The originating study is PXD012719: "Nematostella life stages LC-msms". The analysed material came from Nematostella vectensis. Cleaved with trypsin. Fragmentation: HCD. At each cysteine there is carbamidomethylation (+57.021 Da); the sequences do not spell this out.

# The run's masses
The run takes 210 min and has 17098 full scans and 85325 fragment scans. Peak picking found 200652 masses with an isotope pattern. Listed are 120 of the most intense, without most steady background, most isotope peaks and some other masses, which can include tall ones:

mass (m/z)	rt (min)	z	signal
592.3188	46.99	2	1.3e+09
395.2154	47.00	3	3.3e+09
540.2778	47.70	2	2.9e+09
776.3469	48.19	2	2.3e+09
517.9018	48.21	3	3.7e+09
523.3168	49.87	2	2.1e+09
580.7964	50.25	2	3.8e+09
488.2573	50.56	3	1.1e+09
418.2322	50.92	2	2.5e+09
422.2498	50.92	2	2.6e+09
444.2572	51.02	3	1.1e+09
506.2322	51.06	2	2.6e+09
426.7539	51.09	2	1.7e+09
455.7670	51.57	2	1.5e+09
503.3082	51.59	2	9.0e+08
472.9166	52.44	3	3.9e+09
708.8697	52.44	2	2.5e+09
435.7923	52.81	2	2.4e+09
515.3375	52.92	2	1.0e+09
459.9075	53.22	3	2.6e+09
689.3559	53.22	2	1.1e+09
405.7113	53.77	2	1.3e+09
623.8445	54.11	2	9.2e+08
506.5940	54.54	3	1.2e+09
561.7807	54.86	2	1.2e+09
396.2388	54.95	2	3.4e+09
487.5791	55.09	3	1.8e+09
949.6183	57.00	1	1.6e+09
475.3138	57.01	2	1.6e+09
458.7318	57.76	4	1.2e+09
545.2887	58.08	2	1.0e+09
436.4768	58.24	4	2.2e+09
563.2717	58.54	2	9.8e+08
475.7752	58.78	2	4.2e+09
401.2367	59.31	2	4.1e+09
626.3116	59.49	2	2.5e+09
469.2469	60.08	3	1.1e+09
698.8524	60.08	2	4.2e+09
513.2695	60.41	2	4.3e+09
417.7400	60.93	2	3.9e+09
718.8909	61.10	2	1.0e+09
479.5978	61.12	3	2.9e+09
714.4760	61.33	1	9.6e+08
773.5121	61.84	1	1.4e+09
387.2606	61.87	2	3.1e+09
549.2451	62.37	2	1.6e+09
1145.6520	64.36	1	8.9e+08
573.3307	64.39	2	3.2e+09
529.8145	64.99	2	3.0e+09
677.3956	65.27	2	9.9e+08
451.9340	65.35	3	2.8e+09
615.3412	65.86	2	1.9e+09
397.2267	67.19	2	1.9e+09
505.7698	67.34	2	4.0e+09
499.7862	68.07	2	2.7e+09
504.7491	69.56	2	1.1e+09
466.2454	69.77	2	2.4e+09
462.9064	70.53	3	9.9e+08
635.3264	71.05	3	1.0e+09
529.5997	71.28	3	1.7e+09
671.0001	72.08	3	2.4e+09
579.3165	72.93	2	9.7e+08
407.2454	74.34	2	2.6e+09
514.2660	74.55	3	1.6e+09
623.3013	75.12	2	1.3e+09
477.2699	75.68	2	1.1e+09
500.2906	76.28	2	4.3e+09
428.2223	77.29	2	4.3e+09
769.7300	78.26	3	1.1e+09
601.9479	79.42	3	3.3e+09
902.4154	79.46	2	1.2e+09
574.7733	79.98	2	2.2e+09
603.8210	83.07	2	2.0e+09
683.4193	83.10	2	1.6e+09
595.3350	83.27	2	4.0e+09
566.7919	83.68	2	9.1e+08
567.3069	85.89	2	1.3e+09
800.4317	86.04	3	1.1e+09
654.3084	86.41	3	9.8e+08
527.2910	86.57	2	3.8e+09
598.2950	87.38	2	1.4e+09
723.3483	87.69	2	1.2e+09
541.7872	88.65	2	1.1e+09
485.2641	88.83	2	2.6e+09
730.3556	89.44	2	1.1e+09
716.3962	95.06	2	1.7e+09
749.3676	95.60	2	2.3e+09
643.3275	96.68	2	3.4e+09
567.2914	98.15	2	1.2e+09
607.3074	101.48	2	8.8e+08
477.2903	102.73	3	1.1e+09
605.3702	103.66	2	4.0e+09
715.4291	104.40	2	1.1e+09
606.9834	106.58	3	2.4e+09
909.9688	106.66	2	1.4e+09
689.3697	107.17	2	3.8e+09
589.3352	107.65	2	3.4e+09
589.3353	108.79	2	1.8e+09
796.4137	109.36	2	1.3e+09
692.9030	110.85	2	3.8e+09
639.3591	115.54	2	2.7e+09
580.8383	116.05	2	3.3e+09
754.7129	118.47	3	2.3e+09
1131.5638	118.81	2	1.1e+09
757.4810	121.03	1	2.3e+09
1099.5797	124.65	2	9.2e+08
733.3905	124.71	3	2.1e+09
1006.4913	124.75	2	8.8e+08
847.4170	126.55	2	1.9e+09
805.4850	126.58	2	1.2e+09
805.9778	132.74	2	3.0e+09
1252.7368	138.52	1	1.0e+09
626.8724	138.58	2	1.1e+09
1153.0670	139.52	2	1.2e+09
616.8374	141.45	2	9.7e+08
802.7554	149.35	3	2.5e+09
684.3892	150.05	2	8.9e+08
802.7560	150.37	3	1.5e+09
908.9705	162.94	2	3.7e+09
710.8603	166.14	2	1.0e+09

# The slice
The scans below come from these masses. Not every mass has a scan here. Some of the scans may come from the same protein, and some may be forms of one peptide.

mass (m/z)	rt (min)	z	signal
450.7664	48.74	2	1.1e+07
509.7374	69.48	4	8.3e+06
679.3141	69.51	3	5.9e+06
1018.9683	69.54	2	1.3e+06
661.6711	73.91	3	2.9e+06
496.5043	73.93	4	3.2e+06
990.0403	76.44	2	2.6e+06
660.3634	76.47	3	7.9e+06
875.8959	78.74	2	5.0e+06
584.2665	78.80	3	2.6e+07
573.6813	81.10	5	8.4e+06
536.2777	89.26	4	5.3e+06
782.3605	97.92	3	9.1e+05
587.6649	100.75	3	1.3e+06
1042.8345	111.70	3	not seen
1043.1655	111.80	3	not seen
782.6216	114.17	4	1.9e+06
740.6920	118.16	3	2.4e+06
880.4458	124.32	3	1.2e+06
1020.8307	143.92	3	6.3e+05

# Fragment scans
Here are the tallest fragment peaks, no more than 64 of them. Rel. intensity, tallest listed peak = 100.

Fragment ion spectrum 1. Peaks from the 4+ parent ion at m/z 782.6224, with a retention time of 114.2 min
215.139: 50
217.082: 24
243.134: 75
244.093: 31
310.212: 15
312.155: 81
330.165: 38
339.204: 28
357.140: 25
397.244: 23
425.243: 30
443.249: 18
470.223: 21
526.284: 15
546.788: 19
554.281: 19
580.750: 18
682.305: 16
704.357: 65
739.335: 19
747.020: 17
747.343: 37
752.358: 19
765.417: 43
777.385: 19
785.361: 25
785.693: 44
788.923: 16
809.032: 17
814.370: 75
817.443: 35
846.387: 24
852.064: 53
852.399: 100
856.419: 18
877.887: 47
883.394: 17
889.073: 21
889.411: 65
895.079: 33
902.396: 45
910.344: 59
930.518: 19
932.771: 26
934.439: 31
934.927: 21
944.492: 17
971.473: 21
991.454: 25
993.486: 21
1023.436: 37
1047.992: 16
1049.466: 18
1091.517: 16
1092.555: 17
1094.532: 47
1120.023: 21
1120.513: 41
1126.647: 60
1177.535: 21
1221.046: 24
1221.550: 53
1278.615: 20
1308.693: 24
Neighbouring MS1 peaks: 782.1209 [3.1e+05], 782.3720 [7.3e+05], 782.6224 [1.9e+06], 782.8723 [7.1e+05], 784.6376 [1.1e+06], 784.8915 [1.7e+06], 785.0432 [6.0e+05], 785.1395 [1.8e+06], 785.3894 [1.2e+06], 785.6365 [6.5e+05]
Ions assigned: [(910.344, "y7+"), (1023.436, "y8+ +L"), (580.750, "y9++ +H"), (877.887, "y14++"), (934.439, "y15++ +L"), (991.454, "y16++ +N"), (1047.992, "y17++ +L"), (1091.517, "y18++ +S"), (1120.023, "y19++ +G"), (747.020, "y19+++"), (1177.535, "y20++ +N(deam)"), (785.361, "y20+++"), (1221.046, "y21++ +S"), (814.370, "y21+++"), (852.064, "y22+++ +L"), (895.079, "y23+++ +E"), (932.771, "y24+++ +L"), (217.082, "b2+ +ES"), (330.165, "b3+ +I"), (443.249, "b4+ +L"), (312.155, "b3-H2O+"), (425.243, "b4-H2O+"), (554.281, "b5-H2O+"), (785.693, "y20+++ M+1"), (852.399, "y22+++ M+1"), (1221.550, "y21++ M+1")]
Sequence: ESILELSN(deam)GSLNLHDTLQHLCETCGQR via the M+2 peak, probability 90%
Source protein: Transient receptor potential cation channel subfamily M member 2 (NEMVEDRAFT_v1g205845, A7S2N1)

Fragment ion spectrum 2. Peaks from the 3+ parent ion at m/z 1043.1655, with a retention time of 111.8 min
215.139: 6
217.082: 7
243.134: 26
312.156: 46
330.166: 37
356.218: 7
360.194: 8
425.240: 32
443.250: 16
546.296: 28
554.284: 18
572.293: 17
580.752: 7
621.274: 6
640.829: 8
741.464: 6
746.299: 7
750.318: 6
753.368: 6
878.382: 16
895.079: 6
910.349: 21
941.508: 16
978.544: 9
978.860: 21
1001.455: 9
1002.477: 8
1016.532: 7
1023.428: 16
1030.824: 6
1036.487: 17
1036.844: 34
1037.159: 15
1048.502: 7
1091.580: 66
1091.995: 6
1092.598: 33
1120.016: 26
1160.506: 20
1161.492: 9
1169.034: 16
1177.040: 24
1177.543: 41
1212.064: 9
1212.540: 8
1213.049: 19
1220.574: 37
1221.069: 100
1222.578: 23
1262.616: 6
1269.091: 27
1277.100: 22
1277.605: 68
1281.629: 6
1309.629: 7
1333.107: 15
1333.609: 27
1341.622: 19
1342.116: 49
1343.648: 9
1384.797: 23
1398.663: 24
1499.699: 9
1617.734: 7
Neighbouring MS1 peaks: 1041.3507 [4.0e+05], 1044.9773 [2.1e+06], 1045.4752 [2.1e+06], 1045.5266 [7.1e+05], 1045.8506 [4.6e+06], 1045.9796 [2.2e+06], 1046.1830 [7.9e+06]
Ions assigned: [(360.194, "y3+ +GQR"), (621.274, "y5+ +TC"), (750.318, "y6+ +E"), (910.349, "y7+ +C"), (1023.428, "y8+ +L"), (1160.506, "y9+ +H"), (580.752, "y9++"), (1617.734, "y13+"), (1120.016, "y19++"), (1177.543, "y20++ +N(deam)"), (1221.069, "y21++ +S"), (1277.605, "y22++ +L"), (1342.116, "y23++ +E"), (1398.663, "y24++ +L"), (217.082, "b2+ +ES"), (330.166, "b3+ +I"), (443.250, "b4+ +L"), (572.293, "b5+ +E"), (1169.034, "y20-NH3++"), (1212.064, "y21-H2O++"), (1212.540, "y21-NH3++"), (1269.091, "y22-NH3++"), (1333.107, "y23-H2O++"), (1333.609, "y23-NH3++"), (312.156, "b3-H2O+"), (425.240, "b4-H2O+"), (554.284, "b5-H2O+"), (1036.487, "prec-H2O+++"), (215.139, "int TL"), (243.134, "int LE"), (356.218, "int ILE"), (1213.049, "y21-NH3++ M+1")]
Sequence: ESILELSN(deam)GSLNLHDTLQHLCETCGQR via the M+2 peak, probability 40%; else ESILELSNGSLNLHDTLQHLCETCGQR via the M+3 peak, probability 30%; else ESILELSNGSLNLHDTLQ(deam)HLCETCGQR via the M+2 peak, probability 15%; else ESILELSNGSLN(deam)LHDTLQHLCETCGQR via the M+2 peak, probability 5%
Source protein: Transient receptor potential cation channel subfamily M member 2 (NEMVEDRAFT_v1g205845, A7S2N1)

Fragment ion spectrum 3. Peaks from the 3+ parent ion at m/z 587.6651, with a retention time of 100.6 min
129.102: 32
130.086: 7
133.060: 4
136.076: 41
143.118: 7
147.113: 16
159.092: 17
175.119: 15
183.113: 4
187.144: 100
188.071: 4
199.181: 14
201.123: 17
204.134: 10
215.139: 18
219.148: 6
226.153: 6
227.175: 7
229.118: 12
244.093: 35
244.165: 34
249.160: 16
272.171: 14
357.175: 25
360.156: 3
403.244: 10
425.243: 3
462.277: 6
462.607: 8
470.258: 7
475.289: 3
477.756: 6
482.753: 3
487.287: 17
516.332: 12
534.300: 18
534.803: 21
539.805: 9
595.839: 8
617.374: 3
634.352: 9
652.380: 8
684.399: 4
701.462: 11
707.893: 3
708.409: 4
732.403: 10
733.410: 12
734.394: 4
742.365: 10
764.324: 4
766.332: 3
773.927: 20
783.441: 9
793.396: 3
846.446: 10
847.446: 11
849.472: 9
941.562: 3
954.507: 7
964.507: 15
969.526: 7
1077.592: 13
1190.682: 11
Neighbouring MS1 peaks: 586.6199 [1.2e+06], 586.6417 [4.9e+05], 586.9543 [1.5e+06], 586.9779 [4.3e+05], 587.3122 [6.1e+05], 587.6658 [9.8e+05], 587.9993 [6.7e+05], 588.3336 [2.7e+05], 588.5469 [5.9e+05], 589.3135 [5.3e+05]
Ions assigned: [(147.113, "y1+ +K"), (204.134, "y2+ +G"), (487.287, "y5+ +PSV"), (634.352, "y6+ +F"), (849.472, "y8+ +SK"), (425.243, "y8++"), (964.507, "y9+ +D"), (482.753, "y9++"), (1077.592, "y10+ +I"), (1190.682, "y11+ +L"), (595.839, "y11++"), (652.380, "y12++ +I"), (773.927, "y14++ +DQ"), (215.139, "b2+ +TL"), (684.399, "b6+"), (129.102, "y1-H2O+"), (130.086, "y1-NH3+"), (470.258, "y5-NH3+"), (707.893, "y13-NH3++"), (187.144, "a2+"), (357.175, "int LDQ")]
Sequence: TLDQILIDSKFPSVGK, probability 99%
Source protein: Ribonuclease H2 subunit B (NEMVEDRAFT_v1g200796, A7RQZ3)

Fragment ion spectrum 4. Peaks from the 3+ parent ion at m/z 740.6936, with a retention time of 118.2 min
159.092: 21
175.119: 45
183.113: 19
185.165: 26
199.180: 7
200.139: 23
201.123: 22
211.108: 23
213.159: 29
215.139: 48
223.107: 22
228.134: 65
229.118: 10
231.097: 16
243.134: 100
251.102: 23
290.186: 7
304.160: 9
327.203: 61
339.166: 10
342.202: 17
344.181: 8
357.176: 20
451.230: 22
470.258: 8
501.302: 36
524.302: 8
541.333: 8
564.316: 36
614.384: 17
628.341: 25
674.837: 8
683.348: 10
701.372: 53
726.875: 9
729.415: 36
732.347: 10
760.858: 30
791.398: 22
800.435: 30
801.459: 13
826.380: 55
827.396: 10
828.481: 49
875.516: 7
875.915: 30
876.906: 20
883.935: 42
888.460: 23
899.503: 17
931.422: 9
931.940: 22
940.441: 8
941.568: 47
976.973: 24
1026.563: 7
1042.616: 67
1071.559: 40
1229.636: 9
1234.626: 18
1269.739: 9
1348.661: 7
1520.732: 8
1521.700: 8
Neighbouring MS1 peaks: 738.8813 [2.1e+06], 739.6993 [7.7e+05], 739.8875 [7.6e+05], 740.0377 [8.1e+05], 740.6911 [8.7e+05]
Ions assigned: [(175.119, "y1+ +R"), (304.160, "y2+ +E"), (451.230, "y3+ +F"), (564.316, "y4+ +L"), (701.372, "y5+ +H"), (800.435, "y6+ +V"), (899.503, "y7+ +V"), (1071.559, "y9+ +GD"), (1234.626, "y10+ +Y"), (1348.661, "y11+ +N"), (674.837, "y11++"), (732.347, "y12++ +D"), (760.858, "y13++ +G"), (826.380, "y14++ +M"), (875.915, "y15++ +V"), (243.134, "b2+ +IE"), (342.202, "b3+ +V"), (470.258, "b4+ +Q"), (931.422, "y16-NH3++"), (683.348, "b6-NH3+"), (876.906, "b16-NH3++"), (215.139, "a2+"), (200.139, "int VQ-CO"), (201.123, "int EV-CO"), (211.108, "int EV-H2O"), (228.134, "int VQ"), (229.118, "int EV"), (327.203, "int VQV"), (339.166, "int EVQ-H2O"), (357.176, "int EVQ")]
Sequence: IEVQVMGDNYGDVVHLFER, probability 99%
Source protein: Pyruvate carboxylase (NEMVEDRAFT_v1g178585, A7RIZ1)

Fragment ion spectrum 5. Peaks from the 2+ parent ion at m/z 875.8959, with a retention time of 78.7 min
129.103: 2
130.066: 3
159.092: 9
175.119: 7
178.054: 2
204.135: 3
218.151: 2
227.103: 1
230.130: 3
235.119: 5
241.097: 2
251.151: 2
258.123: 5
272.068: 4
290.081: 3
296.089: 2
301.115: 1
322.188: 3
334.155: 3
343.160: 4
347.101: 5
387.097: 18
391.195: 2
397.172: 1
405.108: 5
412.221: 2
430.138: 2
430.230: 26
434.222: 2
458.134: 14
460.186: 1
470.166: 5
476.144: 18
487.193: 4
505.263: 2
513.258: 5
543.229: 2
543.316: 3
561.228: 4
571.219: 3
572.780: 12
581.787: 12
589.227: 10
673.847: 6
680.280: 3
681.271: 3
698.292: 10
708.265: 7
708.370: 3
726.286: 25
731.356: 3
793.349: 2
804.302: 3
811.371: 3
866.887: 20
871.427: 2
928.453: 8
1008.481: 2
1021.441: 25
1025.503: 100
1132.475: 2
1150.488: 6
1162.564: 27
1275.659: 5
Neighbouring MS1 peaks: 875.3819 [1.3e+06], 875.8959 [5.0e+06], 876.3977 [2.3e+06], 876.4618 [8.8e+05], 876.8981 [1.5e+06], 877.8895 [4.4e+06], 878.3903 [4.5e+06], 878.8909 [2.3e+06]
Ions assigned: [(175.119, "y1+ +R"), (391.195, "y3+ +SE"), (708.370, "y6+ +GFL"), (871.427, "y7+ +Y"), (928.453, "y8+ +G"), (1025.503, "y9+ +P"), (513.258, "y9++"), (1162.564, "y10+ +H"), (581.787, "y10++"), (1275.659, "y11+ +I"), (673.847, "y12++ +A"), (731.356, "y13++ +D"), (811.371, "y14++ +C"), (290.081, "b2+ +EC"), (405.108, "b3+ +D"), (476.144, "b4+ +A"), (589.227, "b5+ +I"), (726.286, "b6+ +H"), (1008.481, "y9-NH3+"), (572.780, "y10-H2O++"), (272.068, "b2-H2O+"), (387.097, "b3-H2O+"), (458.134, "b4-H2O+"), (571.219, "b5-H2O+"), (698.292, "a6+"), (866.887, "prec-H2O++"), (235.119, "int HP"), (251.151, "int IH"), (322.188, "int AIH"), (347.101, "int CDA"), (460.186, "int CDAI")]
Sequence: ECDAIHPGYGFLSER, probability 99%
Source protein: Pyruvate carboxylase (NEMVEDRAFT_v1g178585, A7RIZ1)

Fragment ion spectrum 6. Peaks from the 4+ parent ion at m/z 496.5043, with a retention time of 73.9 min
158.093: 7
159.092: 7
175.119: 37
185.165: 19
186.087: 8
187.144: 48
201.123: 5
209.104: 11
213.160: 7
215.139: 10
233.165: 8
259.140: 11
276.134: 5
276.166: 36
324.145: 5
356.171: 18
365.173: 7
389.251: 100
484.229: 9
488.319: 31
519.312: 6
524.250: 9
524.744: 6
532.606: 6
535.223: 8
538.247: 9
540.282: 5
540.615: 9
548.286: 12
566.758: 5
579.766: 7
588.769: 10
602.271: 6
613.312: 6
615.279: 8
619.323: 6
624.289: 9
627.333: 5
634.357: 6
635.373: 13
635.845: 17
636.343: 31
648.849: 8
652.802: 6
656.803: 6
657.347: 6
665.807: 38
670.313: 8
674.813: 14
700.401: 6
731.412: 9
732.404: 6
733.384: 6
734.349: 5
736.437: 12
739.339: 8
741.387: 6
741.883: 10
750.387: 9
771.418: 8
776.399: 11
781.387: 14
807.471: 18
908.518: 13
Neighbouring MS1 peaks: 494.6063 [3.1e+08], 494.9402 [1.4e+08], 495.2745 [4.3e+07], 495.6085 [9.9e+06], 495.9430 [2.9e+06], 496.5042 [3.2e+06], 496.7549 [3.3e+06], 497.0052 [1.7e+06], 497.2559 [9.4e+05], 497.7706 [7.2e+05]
Ions assigned: [(175.119, "y1+ +R"), (276.166, "y2+ +T"), (389.251, "y3+ +I"), (488.319, "y4+ +V"), (736.437, "y6+ +TF"), (807.471, "y7+ +A"), (908.518, "y8+ +T"), (657.347, "y12++"), (750.387, "y13++ +W"), (276.134, "b3+ +GAF"), (484.229, "b5+ +AH"), (670.313, "b6+ +W"), (538.247, "b10++"), (588.769, "b11++ +T"), (624.289, "b12++ +A"), (674.813, "b13++ +T"), (158.093, "y1-NH3+"), (259.140, "y2-NH3+"), (741.387, "y13-H2O++"), (741.883, "y13-NH3++"), (579.766, "b11-H2O++"), (615.279, "b12-H2O++"), (665.807, "b13-H2O++"), (739.339, "b14-H2O++"), (185.165, "int VI-CO"), (187.144, "int IT-CO"), (209.104, "int AH"), (213.160, "int VI"), (215.139, "int IT"), (324.145, "int HW"), (356.171, "int FAH"), (159.092, "imm W")]
Sequence: GAFAHWGPNHTATFVITR, probability 99%
Source protein: Transient receptor potential cation channel subfamily M member 2 (NEMVEDRAFT_v1g205845, A7S2N1)

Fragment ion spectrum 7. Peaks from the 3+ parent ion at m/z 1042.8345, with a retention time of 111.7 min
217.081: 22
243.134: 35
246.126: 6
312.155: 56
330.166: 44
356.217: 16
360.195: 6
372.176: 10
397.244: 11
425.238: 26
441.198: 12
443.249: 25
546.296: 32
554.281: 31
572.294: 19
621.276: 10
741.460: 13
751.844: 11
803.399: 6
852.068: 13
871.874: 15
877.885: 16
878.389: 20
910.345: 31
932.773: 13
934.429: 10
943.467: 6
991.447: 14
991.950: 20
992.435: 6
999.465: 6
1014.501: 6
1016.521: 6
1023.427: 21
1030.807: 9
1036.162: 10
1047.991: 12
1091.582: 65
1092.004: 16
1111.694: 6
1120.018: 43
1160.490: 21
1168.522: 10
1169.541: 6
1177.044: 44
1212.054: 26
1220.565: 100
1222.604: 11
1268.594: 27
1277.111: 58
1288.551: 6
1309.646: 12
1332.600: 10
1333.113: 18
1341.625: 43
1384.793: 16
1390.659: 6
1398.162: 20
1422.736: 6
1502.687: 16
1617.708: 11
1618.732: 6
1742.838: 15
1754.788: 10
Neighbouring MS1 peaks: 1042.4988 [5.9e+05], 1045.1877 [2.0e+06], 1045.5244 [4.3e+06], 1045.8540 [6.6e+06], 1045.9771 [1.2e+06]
Ions assigned: [(360.195, "y3+ +GQR"), (621.276, "y5+ +TC"), (910.345, "y7+ +CE"), (1023.427, "y8+ +L"), (1160.490, "y9+ +H"), (1288.551, "y10+ +Q"), (1502.687, "y12+ +TL"), (751.844, "y12++"), (1617.708, "y13+ +D"), (1754.788, "y14+ +H"), (877.885, "y14++"), (934.429, "y15++ +L"), (991.447, "y16++ +N"), (1047.991, "y17++ +L"), (1120.018, "y19++ +GS"), (1177.044, "y20++ +N"), (1220.565, "y21++ +S"), (1277.111, "y22++ +L"), (1341.625, "y23++ +E"), (1398.162, "y24++ +L"), (217.081, "b2+ +ES"), (330.166, "b3+ +I"), (443.249, "b4+ +L"), (572.294, "b5+ +E"), (943.467, "b9+"), (1168.522, "y20-NH3++"), (1212.054, "y21-NH3++"), (1268.594, "y22-NH3++"), (1332.600, "y23-H2O++"), (1333.113, "y23-NH3++"), (312.155, "b3-H2O+"), (425.238, "b4-H2O+"), (554.281, "b5-H2O+"), (803.399, "b15-NH3++"), (1036.162, "prec-H2O+++"), (243.134, "int LE"), (356.217, "int ILE"), (878.389, "y14++ M+1"), (991.950, "y16++ M+1")]
Sequence: ESILELSNGSLNLHDTLQHLCETCGQR via the M+2 peak, probability 99%
Source protein: Transient receptor potential cation channel subfamily M member 2 (NEMVEDRAFT_v1g205845, A7S2N1)

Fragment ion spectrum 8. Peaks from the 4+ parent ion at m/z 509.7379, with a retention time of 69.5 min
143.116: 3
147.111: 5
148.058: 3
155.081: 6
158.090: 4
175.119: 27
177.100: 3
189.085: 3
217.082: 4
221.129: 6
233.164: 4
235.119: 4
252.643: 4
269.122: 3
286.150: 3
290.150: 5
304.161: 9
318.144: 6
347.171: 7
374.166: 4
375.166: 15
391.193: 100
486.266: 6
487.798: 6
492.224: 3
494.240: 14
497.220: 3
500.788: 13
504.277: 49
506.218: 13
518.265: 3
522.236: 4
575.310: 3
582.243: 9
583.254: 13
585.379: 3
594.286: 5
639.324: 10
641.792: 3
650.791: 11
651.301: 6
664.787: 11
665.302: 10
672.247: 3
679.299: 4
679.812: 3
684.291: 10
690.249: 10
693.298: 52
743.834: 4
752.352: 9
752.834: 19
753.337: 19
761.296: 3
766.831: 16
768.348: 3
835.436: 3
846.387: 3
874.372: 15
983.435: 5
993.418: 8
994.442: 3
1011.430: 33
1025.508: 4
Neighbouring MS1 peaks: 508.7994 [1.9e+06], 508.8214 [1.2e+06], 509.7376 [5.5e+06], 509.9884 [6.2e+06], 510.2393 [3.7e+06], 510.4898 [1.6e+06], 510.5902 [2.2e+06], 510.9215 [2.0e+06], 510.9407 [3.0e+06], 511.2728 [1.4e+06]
Against scan 5, this peptide measures about 285.15 Da heavier. The peaks in common include that scan's y1+, y3+ and y9+. Shifted by that mass: scan 5's b3+ to 690.249 (b5+ here), b5+ to 874.372 (b7+ here), b6+ to 1011.430 (b8+ here).
Ions assigned: [(175.119, "y1+ +R"), (304.161, "y2+ +E"), (391.193, "y3+ +S"), (504.277, "y4+ +L"), (252.643, "y4++"), (1025.508, "y9+"), (286.150, "b2+ +ER"), (690.249, "b5+ +ECD"), (874.372, "b7+ +AI"), (1011.430, "b8+ +H"), (506.218, "b8++"), (583.254, "b10++ +PG"), (664.787, "b11++ +Y"), (693.298, "b12++ +G"), (766.831, "b13++ +F"), (158.090, "y1-NH3+"), (374.166, "y3-NH3+"), (486.266, "y4-H2O+"), (269.122, "b2-NH3+"), (993.418, "b8-H2O+"), (684.291, "b12-H2O++"), (983.435, "a8+"), (155.081, "int PG"), (189.085, "int SE-CO"), (217.082, "int SE"), (235.119, "int HP"), (318.144, "int PGY"), (375.166, "int PGYG"), (522.236, "int PGYGF")]
Sequence: ERECDAIHPGYGFLSER, probability 99%
Source protein: Pyruvate carboxylase (NEMVEDRAFT_v1g178585, A7RIZ1)

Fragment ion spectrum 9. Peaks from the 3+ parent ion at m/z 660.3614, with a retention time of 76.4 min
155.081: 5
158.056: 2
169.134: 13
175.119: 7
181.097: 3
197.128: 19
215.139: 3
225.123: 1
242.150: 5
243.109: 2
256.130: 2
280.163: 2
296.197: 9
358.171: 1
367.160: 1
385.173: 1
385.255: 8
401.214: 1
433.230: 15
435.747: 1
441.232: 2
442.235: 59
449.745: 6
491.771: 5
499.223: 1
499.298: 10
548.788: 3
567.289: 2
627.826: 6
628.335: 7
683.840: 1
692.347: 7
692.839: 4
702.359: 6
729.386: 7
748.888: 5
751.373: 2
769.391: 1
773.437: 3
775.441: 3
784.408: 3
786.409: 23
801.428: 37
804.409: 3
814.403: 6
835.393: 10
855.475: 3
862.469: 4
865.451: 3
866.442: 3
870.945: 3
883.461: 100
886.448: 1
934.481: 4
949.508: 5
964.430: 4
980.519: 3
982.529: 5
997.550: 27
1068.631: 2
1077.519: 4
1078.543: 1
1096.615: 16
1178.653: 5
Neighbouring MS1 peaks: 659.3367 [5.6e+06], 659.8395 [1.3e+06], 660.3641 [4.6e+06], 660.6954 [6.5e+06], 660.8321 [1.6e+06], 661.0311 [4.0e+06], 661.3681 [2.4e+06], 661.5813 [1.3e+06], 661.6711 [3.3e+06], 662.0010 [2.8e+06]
Ions assigned: [(175.119, "y1+ +R"), (385.255, "y3+ +PI"), (499.298, "y4+ +N"), (628.335, "y5+ +E"), (729.386, "y6+ +T"), (786.409, "y7+ +G"), (883.461, "y8+ +P"), (442.235, "y8++"), (982.529, "y9+ +V"), (491.771, "y9++"), (1178.653, "y11+ +PV"), (702.359, "b7+"), (801.428, "b8+ +V"), (401.214, "b8++"), (449.745, "b9++ +P"), (997.550, "b10+ +V"), (1096.615, "b11+ +V"), (865.451, "y8-H2O+"), (866.442, "y8-NH3+"), (433.230, "y8-H2O++"), (784.408, "b8-NH3+"), (441.232, "b9-NH3++"), (980.519, "b10-NH3+"), (773.437, "a8+"), (155.081, "int PG"), (169.134, "int VP-CO"), (197.128, "int VP"), (256.130, "int PGT"), (296.197, "int VPV"), (358.171, "int NSGV"), (385.173, "int PGTE")]
Sequence: KMAINSGVPVVPGTENPIR, probability 99%
Source protein: Pyruvate carboxylase (NEMVEDRAFT_v1g178585, A7RIZ1)

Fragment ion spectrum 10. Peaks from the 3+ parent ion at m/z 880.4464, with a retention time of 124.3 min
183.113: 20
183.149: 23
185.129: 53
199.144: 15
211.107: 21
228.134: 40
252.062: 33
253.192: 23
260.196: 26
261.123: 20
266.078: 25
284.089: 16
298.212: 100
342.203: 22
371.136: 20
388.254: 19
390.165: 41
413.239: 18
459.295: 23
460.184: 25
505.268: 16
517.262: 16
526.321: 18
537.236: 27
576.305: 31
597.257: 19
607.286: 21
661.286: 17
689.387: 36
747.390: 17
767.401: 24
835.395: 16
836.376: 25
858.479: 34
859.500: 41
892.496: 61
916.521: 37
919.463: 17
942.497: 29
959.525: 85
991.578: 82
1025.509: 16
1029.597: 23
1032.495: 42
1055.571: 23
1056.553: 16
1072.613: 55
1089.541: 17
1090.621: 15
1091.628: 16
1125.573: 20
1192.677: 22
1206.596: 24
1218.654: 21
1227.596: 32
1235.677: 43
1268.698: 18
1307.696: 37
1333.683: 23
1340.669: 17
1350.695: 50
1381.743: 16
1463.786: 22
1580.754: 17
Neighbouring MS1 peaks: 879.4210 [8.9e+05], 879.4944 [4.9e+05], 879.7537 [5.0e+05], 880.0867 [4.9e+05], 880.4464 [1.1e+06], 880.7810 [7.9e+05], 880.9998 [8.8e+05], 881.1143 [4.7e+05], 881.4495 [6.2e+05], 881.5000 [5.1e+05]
Ions assigned: [(892.496, "y7+"), (991.578, "y8+ +V"), (1090.621, "y9+ +V"), (1056.553, "y18++"), (228.134, "b2+ +LN"), (689.387, "y6-NH3+"), (1072.613, "y9-H2O+"), (211.107, "b2-NH3+"), (1091.628, "y9+ M+1")]
Sequence: LNPSDGHIVEENDQVVWEFLAVK via the M+1 peak, probability 55%
Source protein: Transient receptor potential cation channel subfamily M member 2 (NEMVEDRAFT_v1g205845, A7S2N1), if the peptide is right

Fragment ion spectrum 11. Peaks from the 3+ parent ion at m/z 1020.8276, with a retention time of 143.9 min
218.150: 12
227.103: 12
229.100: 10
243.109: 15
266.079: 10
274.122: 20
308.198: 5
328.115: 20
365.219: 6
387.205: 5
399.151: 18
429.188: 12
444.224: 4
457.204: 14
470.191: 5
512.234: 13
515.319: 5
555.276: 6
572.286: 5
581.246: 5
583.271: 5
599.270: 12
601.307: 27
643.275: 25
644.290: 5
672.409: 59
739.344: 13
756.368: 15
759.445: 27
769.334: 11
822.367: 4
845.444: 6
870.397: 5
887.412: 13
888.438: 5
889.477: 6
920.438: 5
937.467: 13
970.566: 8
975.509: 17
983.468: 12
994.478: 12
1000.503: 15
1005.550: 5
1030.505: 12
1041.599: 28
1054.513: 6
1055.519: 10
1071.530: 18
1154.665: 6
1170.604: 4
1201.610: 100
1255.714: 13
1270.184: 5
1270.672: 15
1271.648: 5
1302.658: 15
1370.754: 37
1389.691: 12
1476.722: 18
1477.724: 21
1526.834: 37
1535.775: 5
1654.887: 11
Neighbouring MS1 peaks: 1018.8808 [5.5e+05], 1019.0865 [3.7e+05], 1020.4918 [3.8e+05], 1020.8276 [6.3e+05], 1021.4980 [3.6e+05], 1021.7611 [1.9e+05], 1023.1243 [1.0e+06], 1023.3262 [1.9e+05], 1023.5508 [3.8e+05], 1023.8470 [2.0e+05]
Ions assigned: [(218.150, "y2+ +AK"), (365.219, "y3+ +F"), (672.409, "y6+ +PPL"), (759.445, "y7+ +S"), (975.509, "y9+ +SE"), (1201.610, "y11+ +PE"), (601.307, "y11++"), (1302.658, "y12+ +T"), (1389.691, "y13+ +S"), (1476.722, "y14+ +S"), (888.438, "y17++ +DAL"), (994.478, "y19++ +PD"), (457.204, "b4+"), (756.368, "b6+ +WI"), (887.412, "b7+ +M"), (1071.530, "b9+ +LA"), (739.344, "b6-NH3+"), (983.468, "b8-NH3+"), (227.103, "int PE"), (243.109, "int NQ"), (308.198, "int PPL"), (328.115, "int PDD"), (399.151, "int APDD"), (429.188, "int NQW"), (512.234, "int PDDAL"), (599.270, "int PDDALS"), (1477.724, "y14+ M+1")]
Sequence: DVNQWIMLAPDDALSSTPESESPPLFAK via the M+2 peak, probability 99%
Source protein: Ribonuclease H2 subunit B (NEMVEDRAFT_v1g200796, A7RQZ3)

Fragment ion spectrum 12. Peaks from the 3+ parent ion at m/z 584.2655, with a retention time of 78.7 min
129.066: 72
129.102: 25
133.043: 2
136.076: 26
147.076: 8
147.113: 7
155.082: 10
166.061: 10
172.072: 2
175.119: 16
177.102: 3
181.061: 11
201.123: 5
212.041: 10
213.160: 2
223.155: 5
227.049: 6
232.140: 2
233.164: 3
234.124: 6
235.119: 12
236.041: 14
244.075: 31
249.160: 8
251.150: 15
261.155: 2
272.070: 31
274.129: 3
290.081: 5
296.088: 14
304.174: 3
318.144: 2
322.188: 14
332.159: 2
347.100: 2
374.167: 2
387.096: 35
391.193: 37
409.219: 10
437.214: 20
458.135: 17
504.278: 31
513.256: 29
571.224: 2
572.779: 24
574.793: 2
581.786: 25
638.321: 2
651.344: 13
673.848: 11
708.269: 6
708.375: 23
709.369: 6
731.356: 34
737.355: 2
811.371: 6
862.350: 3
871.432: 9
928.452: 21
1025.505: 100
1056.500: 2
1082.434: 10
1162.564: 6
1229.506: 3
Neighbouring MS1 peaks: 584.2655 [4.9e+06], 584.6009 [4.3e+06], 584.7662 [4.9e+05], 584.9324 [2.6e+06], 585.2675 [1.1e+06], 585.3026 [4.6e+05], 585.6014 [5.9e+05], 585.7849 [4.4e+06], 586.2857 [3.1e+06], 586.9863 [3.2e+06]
Same neutral mass as scan 5, in a different charge state and at about the same time. Recurring here: scan 5's y8+, y9+, y9++, y10+, y10++, y12++, y13++ and y14++.
Ions assigned: [(175.119, "y1+ +R"), (391.193, "y3+ +SE"), (504.278, "y4+ +L"), (651.344, "y5+ +F"), (871.432, "y7+ +YG"), (928.452, "y8+ +G"), (1025.505, "y9+ +P"), (513.256, "y9++"), (1162.564, "y10+ +H"), (581.786, "y10++"), (673.848, "y12++ +AI"), (731.356, "y13++ +D"), (811.371, "y14++ +C"), (290.081, "b2+ +EC"), (374.167, "y3-NH3+"), (572.779, "y10-H2O++"), (272.070, "b2-H2O+"), (387.096, "b3-H2O+"), (458.135, "b4-H2O+"), (571.224, "b5-H2O+"), (862.350, "b8-H2O+"), (1082.434, "b10-H2O+"), (1229.506, "b11-H2O+"), (155.082, "int PG"), (201.123, "int LS"), (223.155, "int IH-CO"), (235.119, "int HP"), (251.150, "int IH"), (318.144, "int PGY"), (322.188, "int AIH"), (347.100, "int CDA"), (437.214, "int DAIH"), (133.043, "imm C(cam)"), (136.076, "imm Y")]
Sequence: ECDAIHPGYGFLSER, probability 99%
Source protein: Pyruvate carboxylase (NEMVEDRAFT_v1g178585, A7RIZ1)

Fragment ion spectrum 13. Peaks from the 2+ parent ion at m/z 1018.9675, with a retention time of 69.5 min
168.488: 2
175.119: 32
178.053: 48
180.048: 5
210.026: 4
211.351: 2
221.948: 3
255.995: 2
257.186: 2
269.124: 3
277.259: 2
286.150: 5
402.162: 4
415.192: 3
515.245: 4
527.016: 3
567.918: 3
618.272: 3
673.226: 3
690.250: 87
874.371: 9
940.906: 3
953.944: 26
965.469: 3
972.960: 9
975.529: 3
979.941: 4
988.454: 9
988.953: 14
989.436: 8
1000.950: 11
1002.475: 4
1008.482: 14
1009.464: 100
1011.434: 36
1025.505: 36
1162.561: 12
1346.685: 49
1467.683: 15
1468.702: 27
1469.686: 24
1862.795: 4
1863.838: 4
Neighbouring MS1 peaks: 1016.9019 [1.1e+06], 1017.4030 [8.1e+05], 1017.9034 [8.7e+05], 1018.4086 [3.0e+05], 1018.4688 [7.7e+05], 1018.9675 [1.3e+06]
Ions assigned: [(175.119, "y1+ +R"), (1025.505, "y9+"), (1162.561, "y10+ +H"), (1346.685, "y12+ +AI"), (953.944, "y16++"), (286.150, "b2+ +ER"), (415.192, "b3+ +E"), (690.250, "b5+ +CD"), (874.371, "b7+ +AI"), (1011.434, "b8+ +H"), (1008.482, "y9-NH3+"), (269.124, "b2-NH3+"), (673.226, "b5-NH3+"), (1009.464, "prec-H2O++")]
Sequence: ERECDAIHPGYGFLSER via the M+1 peak, probability 90%
Source protein: Pyruvate carboxylase (NEMVEDRAFT_v1g178585, A7RIZ1)

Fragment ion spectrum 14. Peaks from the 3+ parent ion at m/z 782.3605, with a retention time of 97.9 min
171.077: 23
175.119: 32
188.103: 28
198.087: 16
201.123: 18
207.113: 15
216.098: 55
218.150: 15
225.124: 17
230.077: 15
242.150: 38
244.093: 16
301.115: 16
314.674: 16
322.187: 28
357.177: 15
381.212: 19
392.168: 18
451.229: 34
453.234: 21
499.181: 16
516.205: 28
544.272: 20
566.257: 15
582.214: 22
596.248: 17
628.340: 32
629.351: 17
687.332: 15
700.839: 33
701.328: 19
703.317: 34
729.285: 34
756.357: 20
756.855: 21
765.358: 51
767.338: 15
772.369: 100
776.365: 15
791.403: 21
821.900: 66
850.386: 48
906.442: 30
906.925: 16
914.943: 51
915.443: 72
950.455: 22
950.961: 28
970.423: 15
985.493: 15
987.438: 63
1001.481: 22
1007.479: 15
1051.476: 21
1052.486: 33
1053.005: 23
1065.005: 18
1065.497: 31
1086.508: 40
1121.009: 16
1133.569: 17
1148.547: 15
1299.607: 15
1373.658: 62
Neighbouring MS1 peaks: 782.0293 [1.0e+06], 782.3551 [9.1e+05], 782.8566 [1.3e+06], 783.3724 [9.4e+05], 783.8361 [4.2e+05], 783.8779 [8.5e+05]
Ions assigned: [(175.119, "y1+ +R"), (322.187, "y2+ +F"), (451.229, "y3+ +E"), (566.257, "y4+ +D"), (703.317, "y5+ +H"), (850.386, "y6+ +F"), (987.438, "y7+ +H"), (1086.508, "y8+ +V"), (1299.607, "y10+ +NV"), (700.839, "y11++ +T"), (765.358, "y12++ +E"), (821.900, "y13++ +L"), (914.943, "y14++ +W"), (950.455, "y15++ +A"), (1007.479, "y16++ +N"), (1065.005, "y17++ +D"), (216.098, "b2+ +NT"), (516.205, "b5+ +DNA"), (970.423, "y7-NH3+"), (756.357, "y12-H2O++"), (756.855, "y12-NH3++"), (198.087, "b2-H2O+"), (499.181, "b5-NH3+"), (188.103, "a2+"), (230.077, "int DN"), (301.115, "int DNA"), (915.443, "y14++ M+1"), (950.961, "y15++ M+1")]
Sequence: NTDNAWLETNVVHFHDEFR via the M+1 peak, probability 99%
Source protein: Transient receptor potential cation channel subfamily M member 2 (NEMVEDRAFT_v1g205845, A7S2N1)

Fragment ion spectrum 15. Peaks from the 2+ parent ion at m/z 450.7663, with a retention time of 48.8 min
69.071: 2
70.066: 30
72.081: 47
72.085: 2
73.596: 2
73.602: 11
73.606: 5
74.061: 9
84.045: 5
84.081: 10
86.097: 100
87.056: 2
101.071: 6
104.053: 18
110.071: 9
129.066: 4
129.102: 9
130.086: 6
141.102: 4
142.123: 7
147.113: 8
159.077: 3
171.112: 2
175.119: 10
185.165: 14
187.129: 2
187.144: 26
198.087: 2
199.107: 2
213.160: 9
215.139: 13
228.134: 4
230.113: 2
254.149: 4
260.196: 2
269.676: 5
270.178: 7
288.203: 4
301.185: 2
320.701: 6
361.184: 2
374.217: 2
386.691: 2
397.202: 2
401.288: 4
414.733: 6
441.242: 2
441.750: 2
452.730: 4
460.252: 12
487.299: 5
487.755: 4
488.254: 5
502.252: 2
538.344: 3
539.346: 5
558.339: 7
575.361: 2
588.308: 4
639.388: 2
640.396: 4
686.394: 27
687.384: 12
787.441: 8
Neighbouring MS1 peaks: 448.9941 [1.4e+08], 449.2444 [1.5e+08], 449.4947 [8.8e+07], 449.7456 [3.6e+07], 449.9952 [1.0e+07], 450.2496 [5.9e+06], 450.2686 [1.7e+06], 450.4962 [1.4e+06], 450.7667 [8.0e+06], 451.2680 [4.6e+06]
Ions assigned: [(175.119, "y1+ +R"), (374.217, "y3+ +QA"), (487.299, "y4+ +I"), (558.339, "y5+ +A"), (686.394, "y7+ +GA"), (787.441, "y8+ +T"), (215.139, "b2+ +IT"), (254.149, "b3-H2O+"), (187.144, "a2+"), (230.113, "int TGA"), (74.061, "imm T"), (84.045, "imm Q-NH3"), (86.097, "imm L/I"), (101.071, "imm Q")]
Sequence: ITGAAIQAR, probability 99%
Source protein: Pyruvate carboxylase (NEMVEDRAFT_v1g178585, A7RIZ1)

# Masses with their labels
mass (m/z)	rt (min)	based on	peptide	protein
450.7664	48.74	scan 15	ITGAAIQAR	Pyruvate carboxylase (A7RIZ1)
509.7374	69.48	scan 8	ERECDAIHPGYGFLSER	Pyruvate carboxylase (A7RIZ1)
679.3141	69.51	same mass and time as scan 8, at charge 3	ERECDAIHPGYGFLSER	Pyruvate carboxylase (A7RIZ1)
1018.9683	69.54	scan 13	ERECDAIHPGYGFLSER via the M+1 peak	Pyruvate carboxylase (A7RIZ1)
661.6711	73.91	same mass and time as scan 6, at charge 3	GAFAHWGPNHTATFVITR	Transient receptor potential cation channel subfamily M member 2 (A7S2N1)
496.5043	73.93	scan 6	GAFAHWGPNHTATFVITR	Transient receptor potential cation channel subfamily M member 2 (A7S2N1)
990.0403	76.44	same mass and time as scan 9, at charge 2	KMAINSGVPVVPGTENPIR	Pyruvate carboxylase (A7RIZ1)
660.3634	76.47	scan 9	KMAINSGVPVVPGTENPIR	Pyruvate carboxylase (A7RIZ1)
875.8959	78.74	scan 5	ECDAIHPGYGFLSER	Pyruvate carboxylase (A7RIZ1)
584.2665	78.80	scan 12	ECDAIHPGYGFLSER	Pyruvate carboxylase (A7RIZ1)
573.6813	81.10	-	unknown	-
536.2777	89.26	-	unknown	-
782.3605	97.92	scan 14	NTDNAWLETNVVHFHDEFR via the M+1 peak	Transient receptor potential cation channel subfamily M member 2 (A7S2N1)
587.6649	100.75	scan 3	TLDQILIDSKFPSVGK	Ribonuclease H2 subunit B (A7RQZ3)
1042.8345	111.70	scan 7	ESILELSNGSLNLHDTLQHLCETCGQR via the M+2 peak	Transient receptor potential cation channel subfamily M member 2 (A7S2N1)
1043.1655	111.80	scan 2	ESILELSN(deam)GSLNLHDTLQHLCETCGQR via the M+2 peak (uncertain)	Transient receptor potential cation channel subfamily M member 2 (A7S2N1)
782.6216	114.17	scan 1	ESILELSN(deam)GSLNLHDTLQHLCETCGQR via the M+2 peak	Transient receptor potential cation channel subfamily M member 2 (A7S2N1)
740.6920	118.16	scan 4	IEVQVMGDNYGDVVHLFER	Pyruvate carboxylase (A7RIZ1)
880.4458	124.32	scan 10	LNPSDGHIVEENDQVVWEFLAVK via the M+1 peak (uncertain)	Transient receptor potential cation channel subfamily M member 2 (A7S2N1), if the peptide is right
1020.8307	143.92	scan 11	DVNQWIMLAPDDALSSTPESESPPLFAK via the M+2 peak	Ribonuclease H2 subunit B (A7RQZ3)

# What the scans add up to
- Scans 1, 2, 6, 7 and 14: 3 peptides of Transient receptor potential cation channel subfamily M member 2 (NEMVEDRAFT_v1g205845, A7S2N1). These scans cover residues 47-64, 123-149 and 162-180 of its 228 residues. Scan 10 may belong here too.
- Scans 3 and 11: 2 peptides of Ribonuclease H2 subunit B (NEMVEDRAFT_v1g200796, A7RQZ3). These scans cover residues 18-45 and 116-131 of its 316 residues.
- Scans 4, 5, 8, 9, 12, 13 and 15: 5 peptides of Pyruvate carboxylase (NEMVEDRAFT_v1g178585, A7RIZ1). These scans cover residues 121-137, 170-188, 258-276 and 382-390 of its 1200 residues.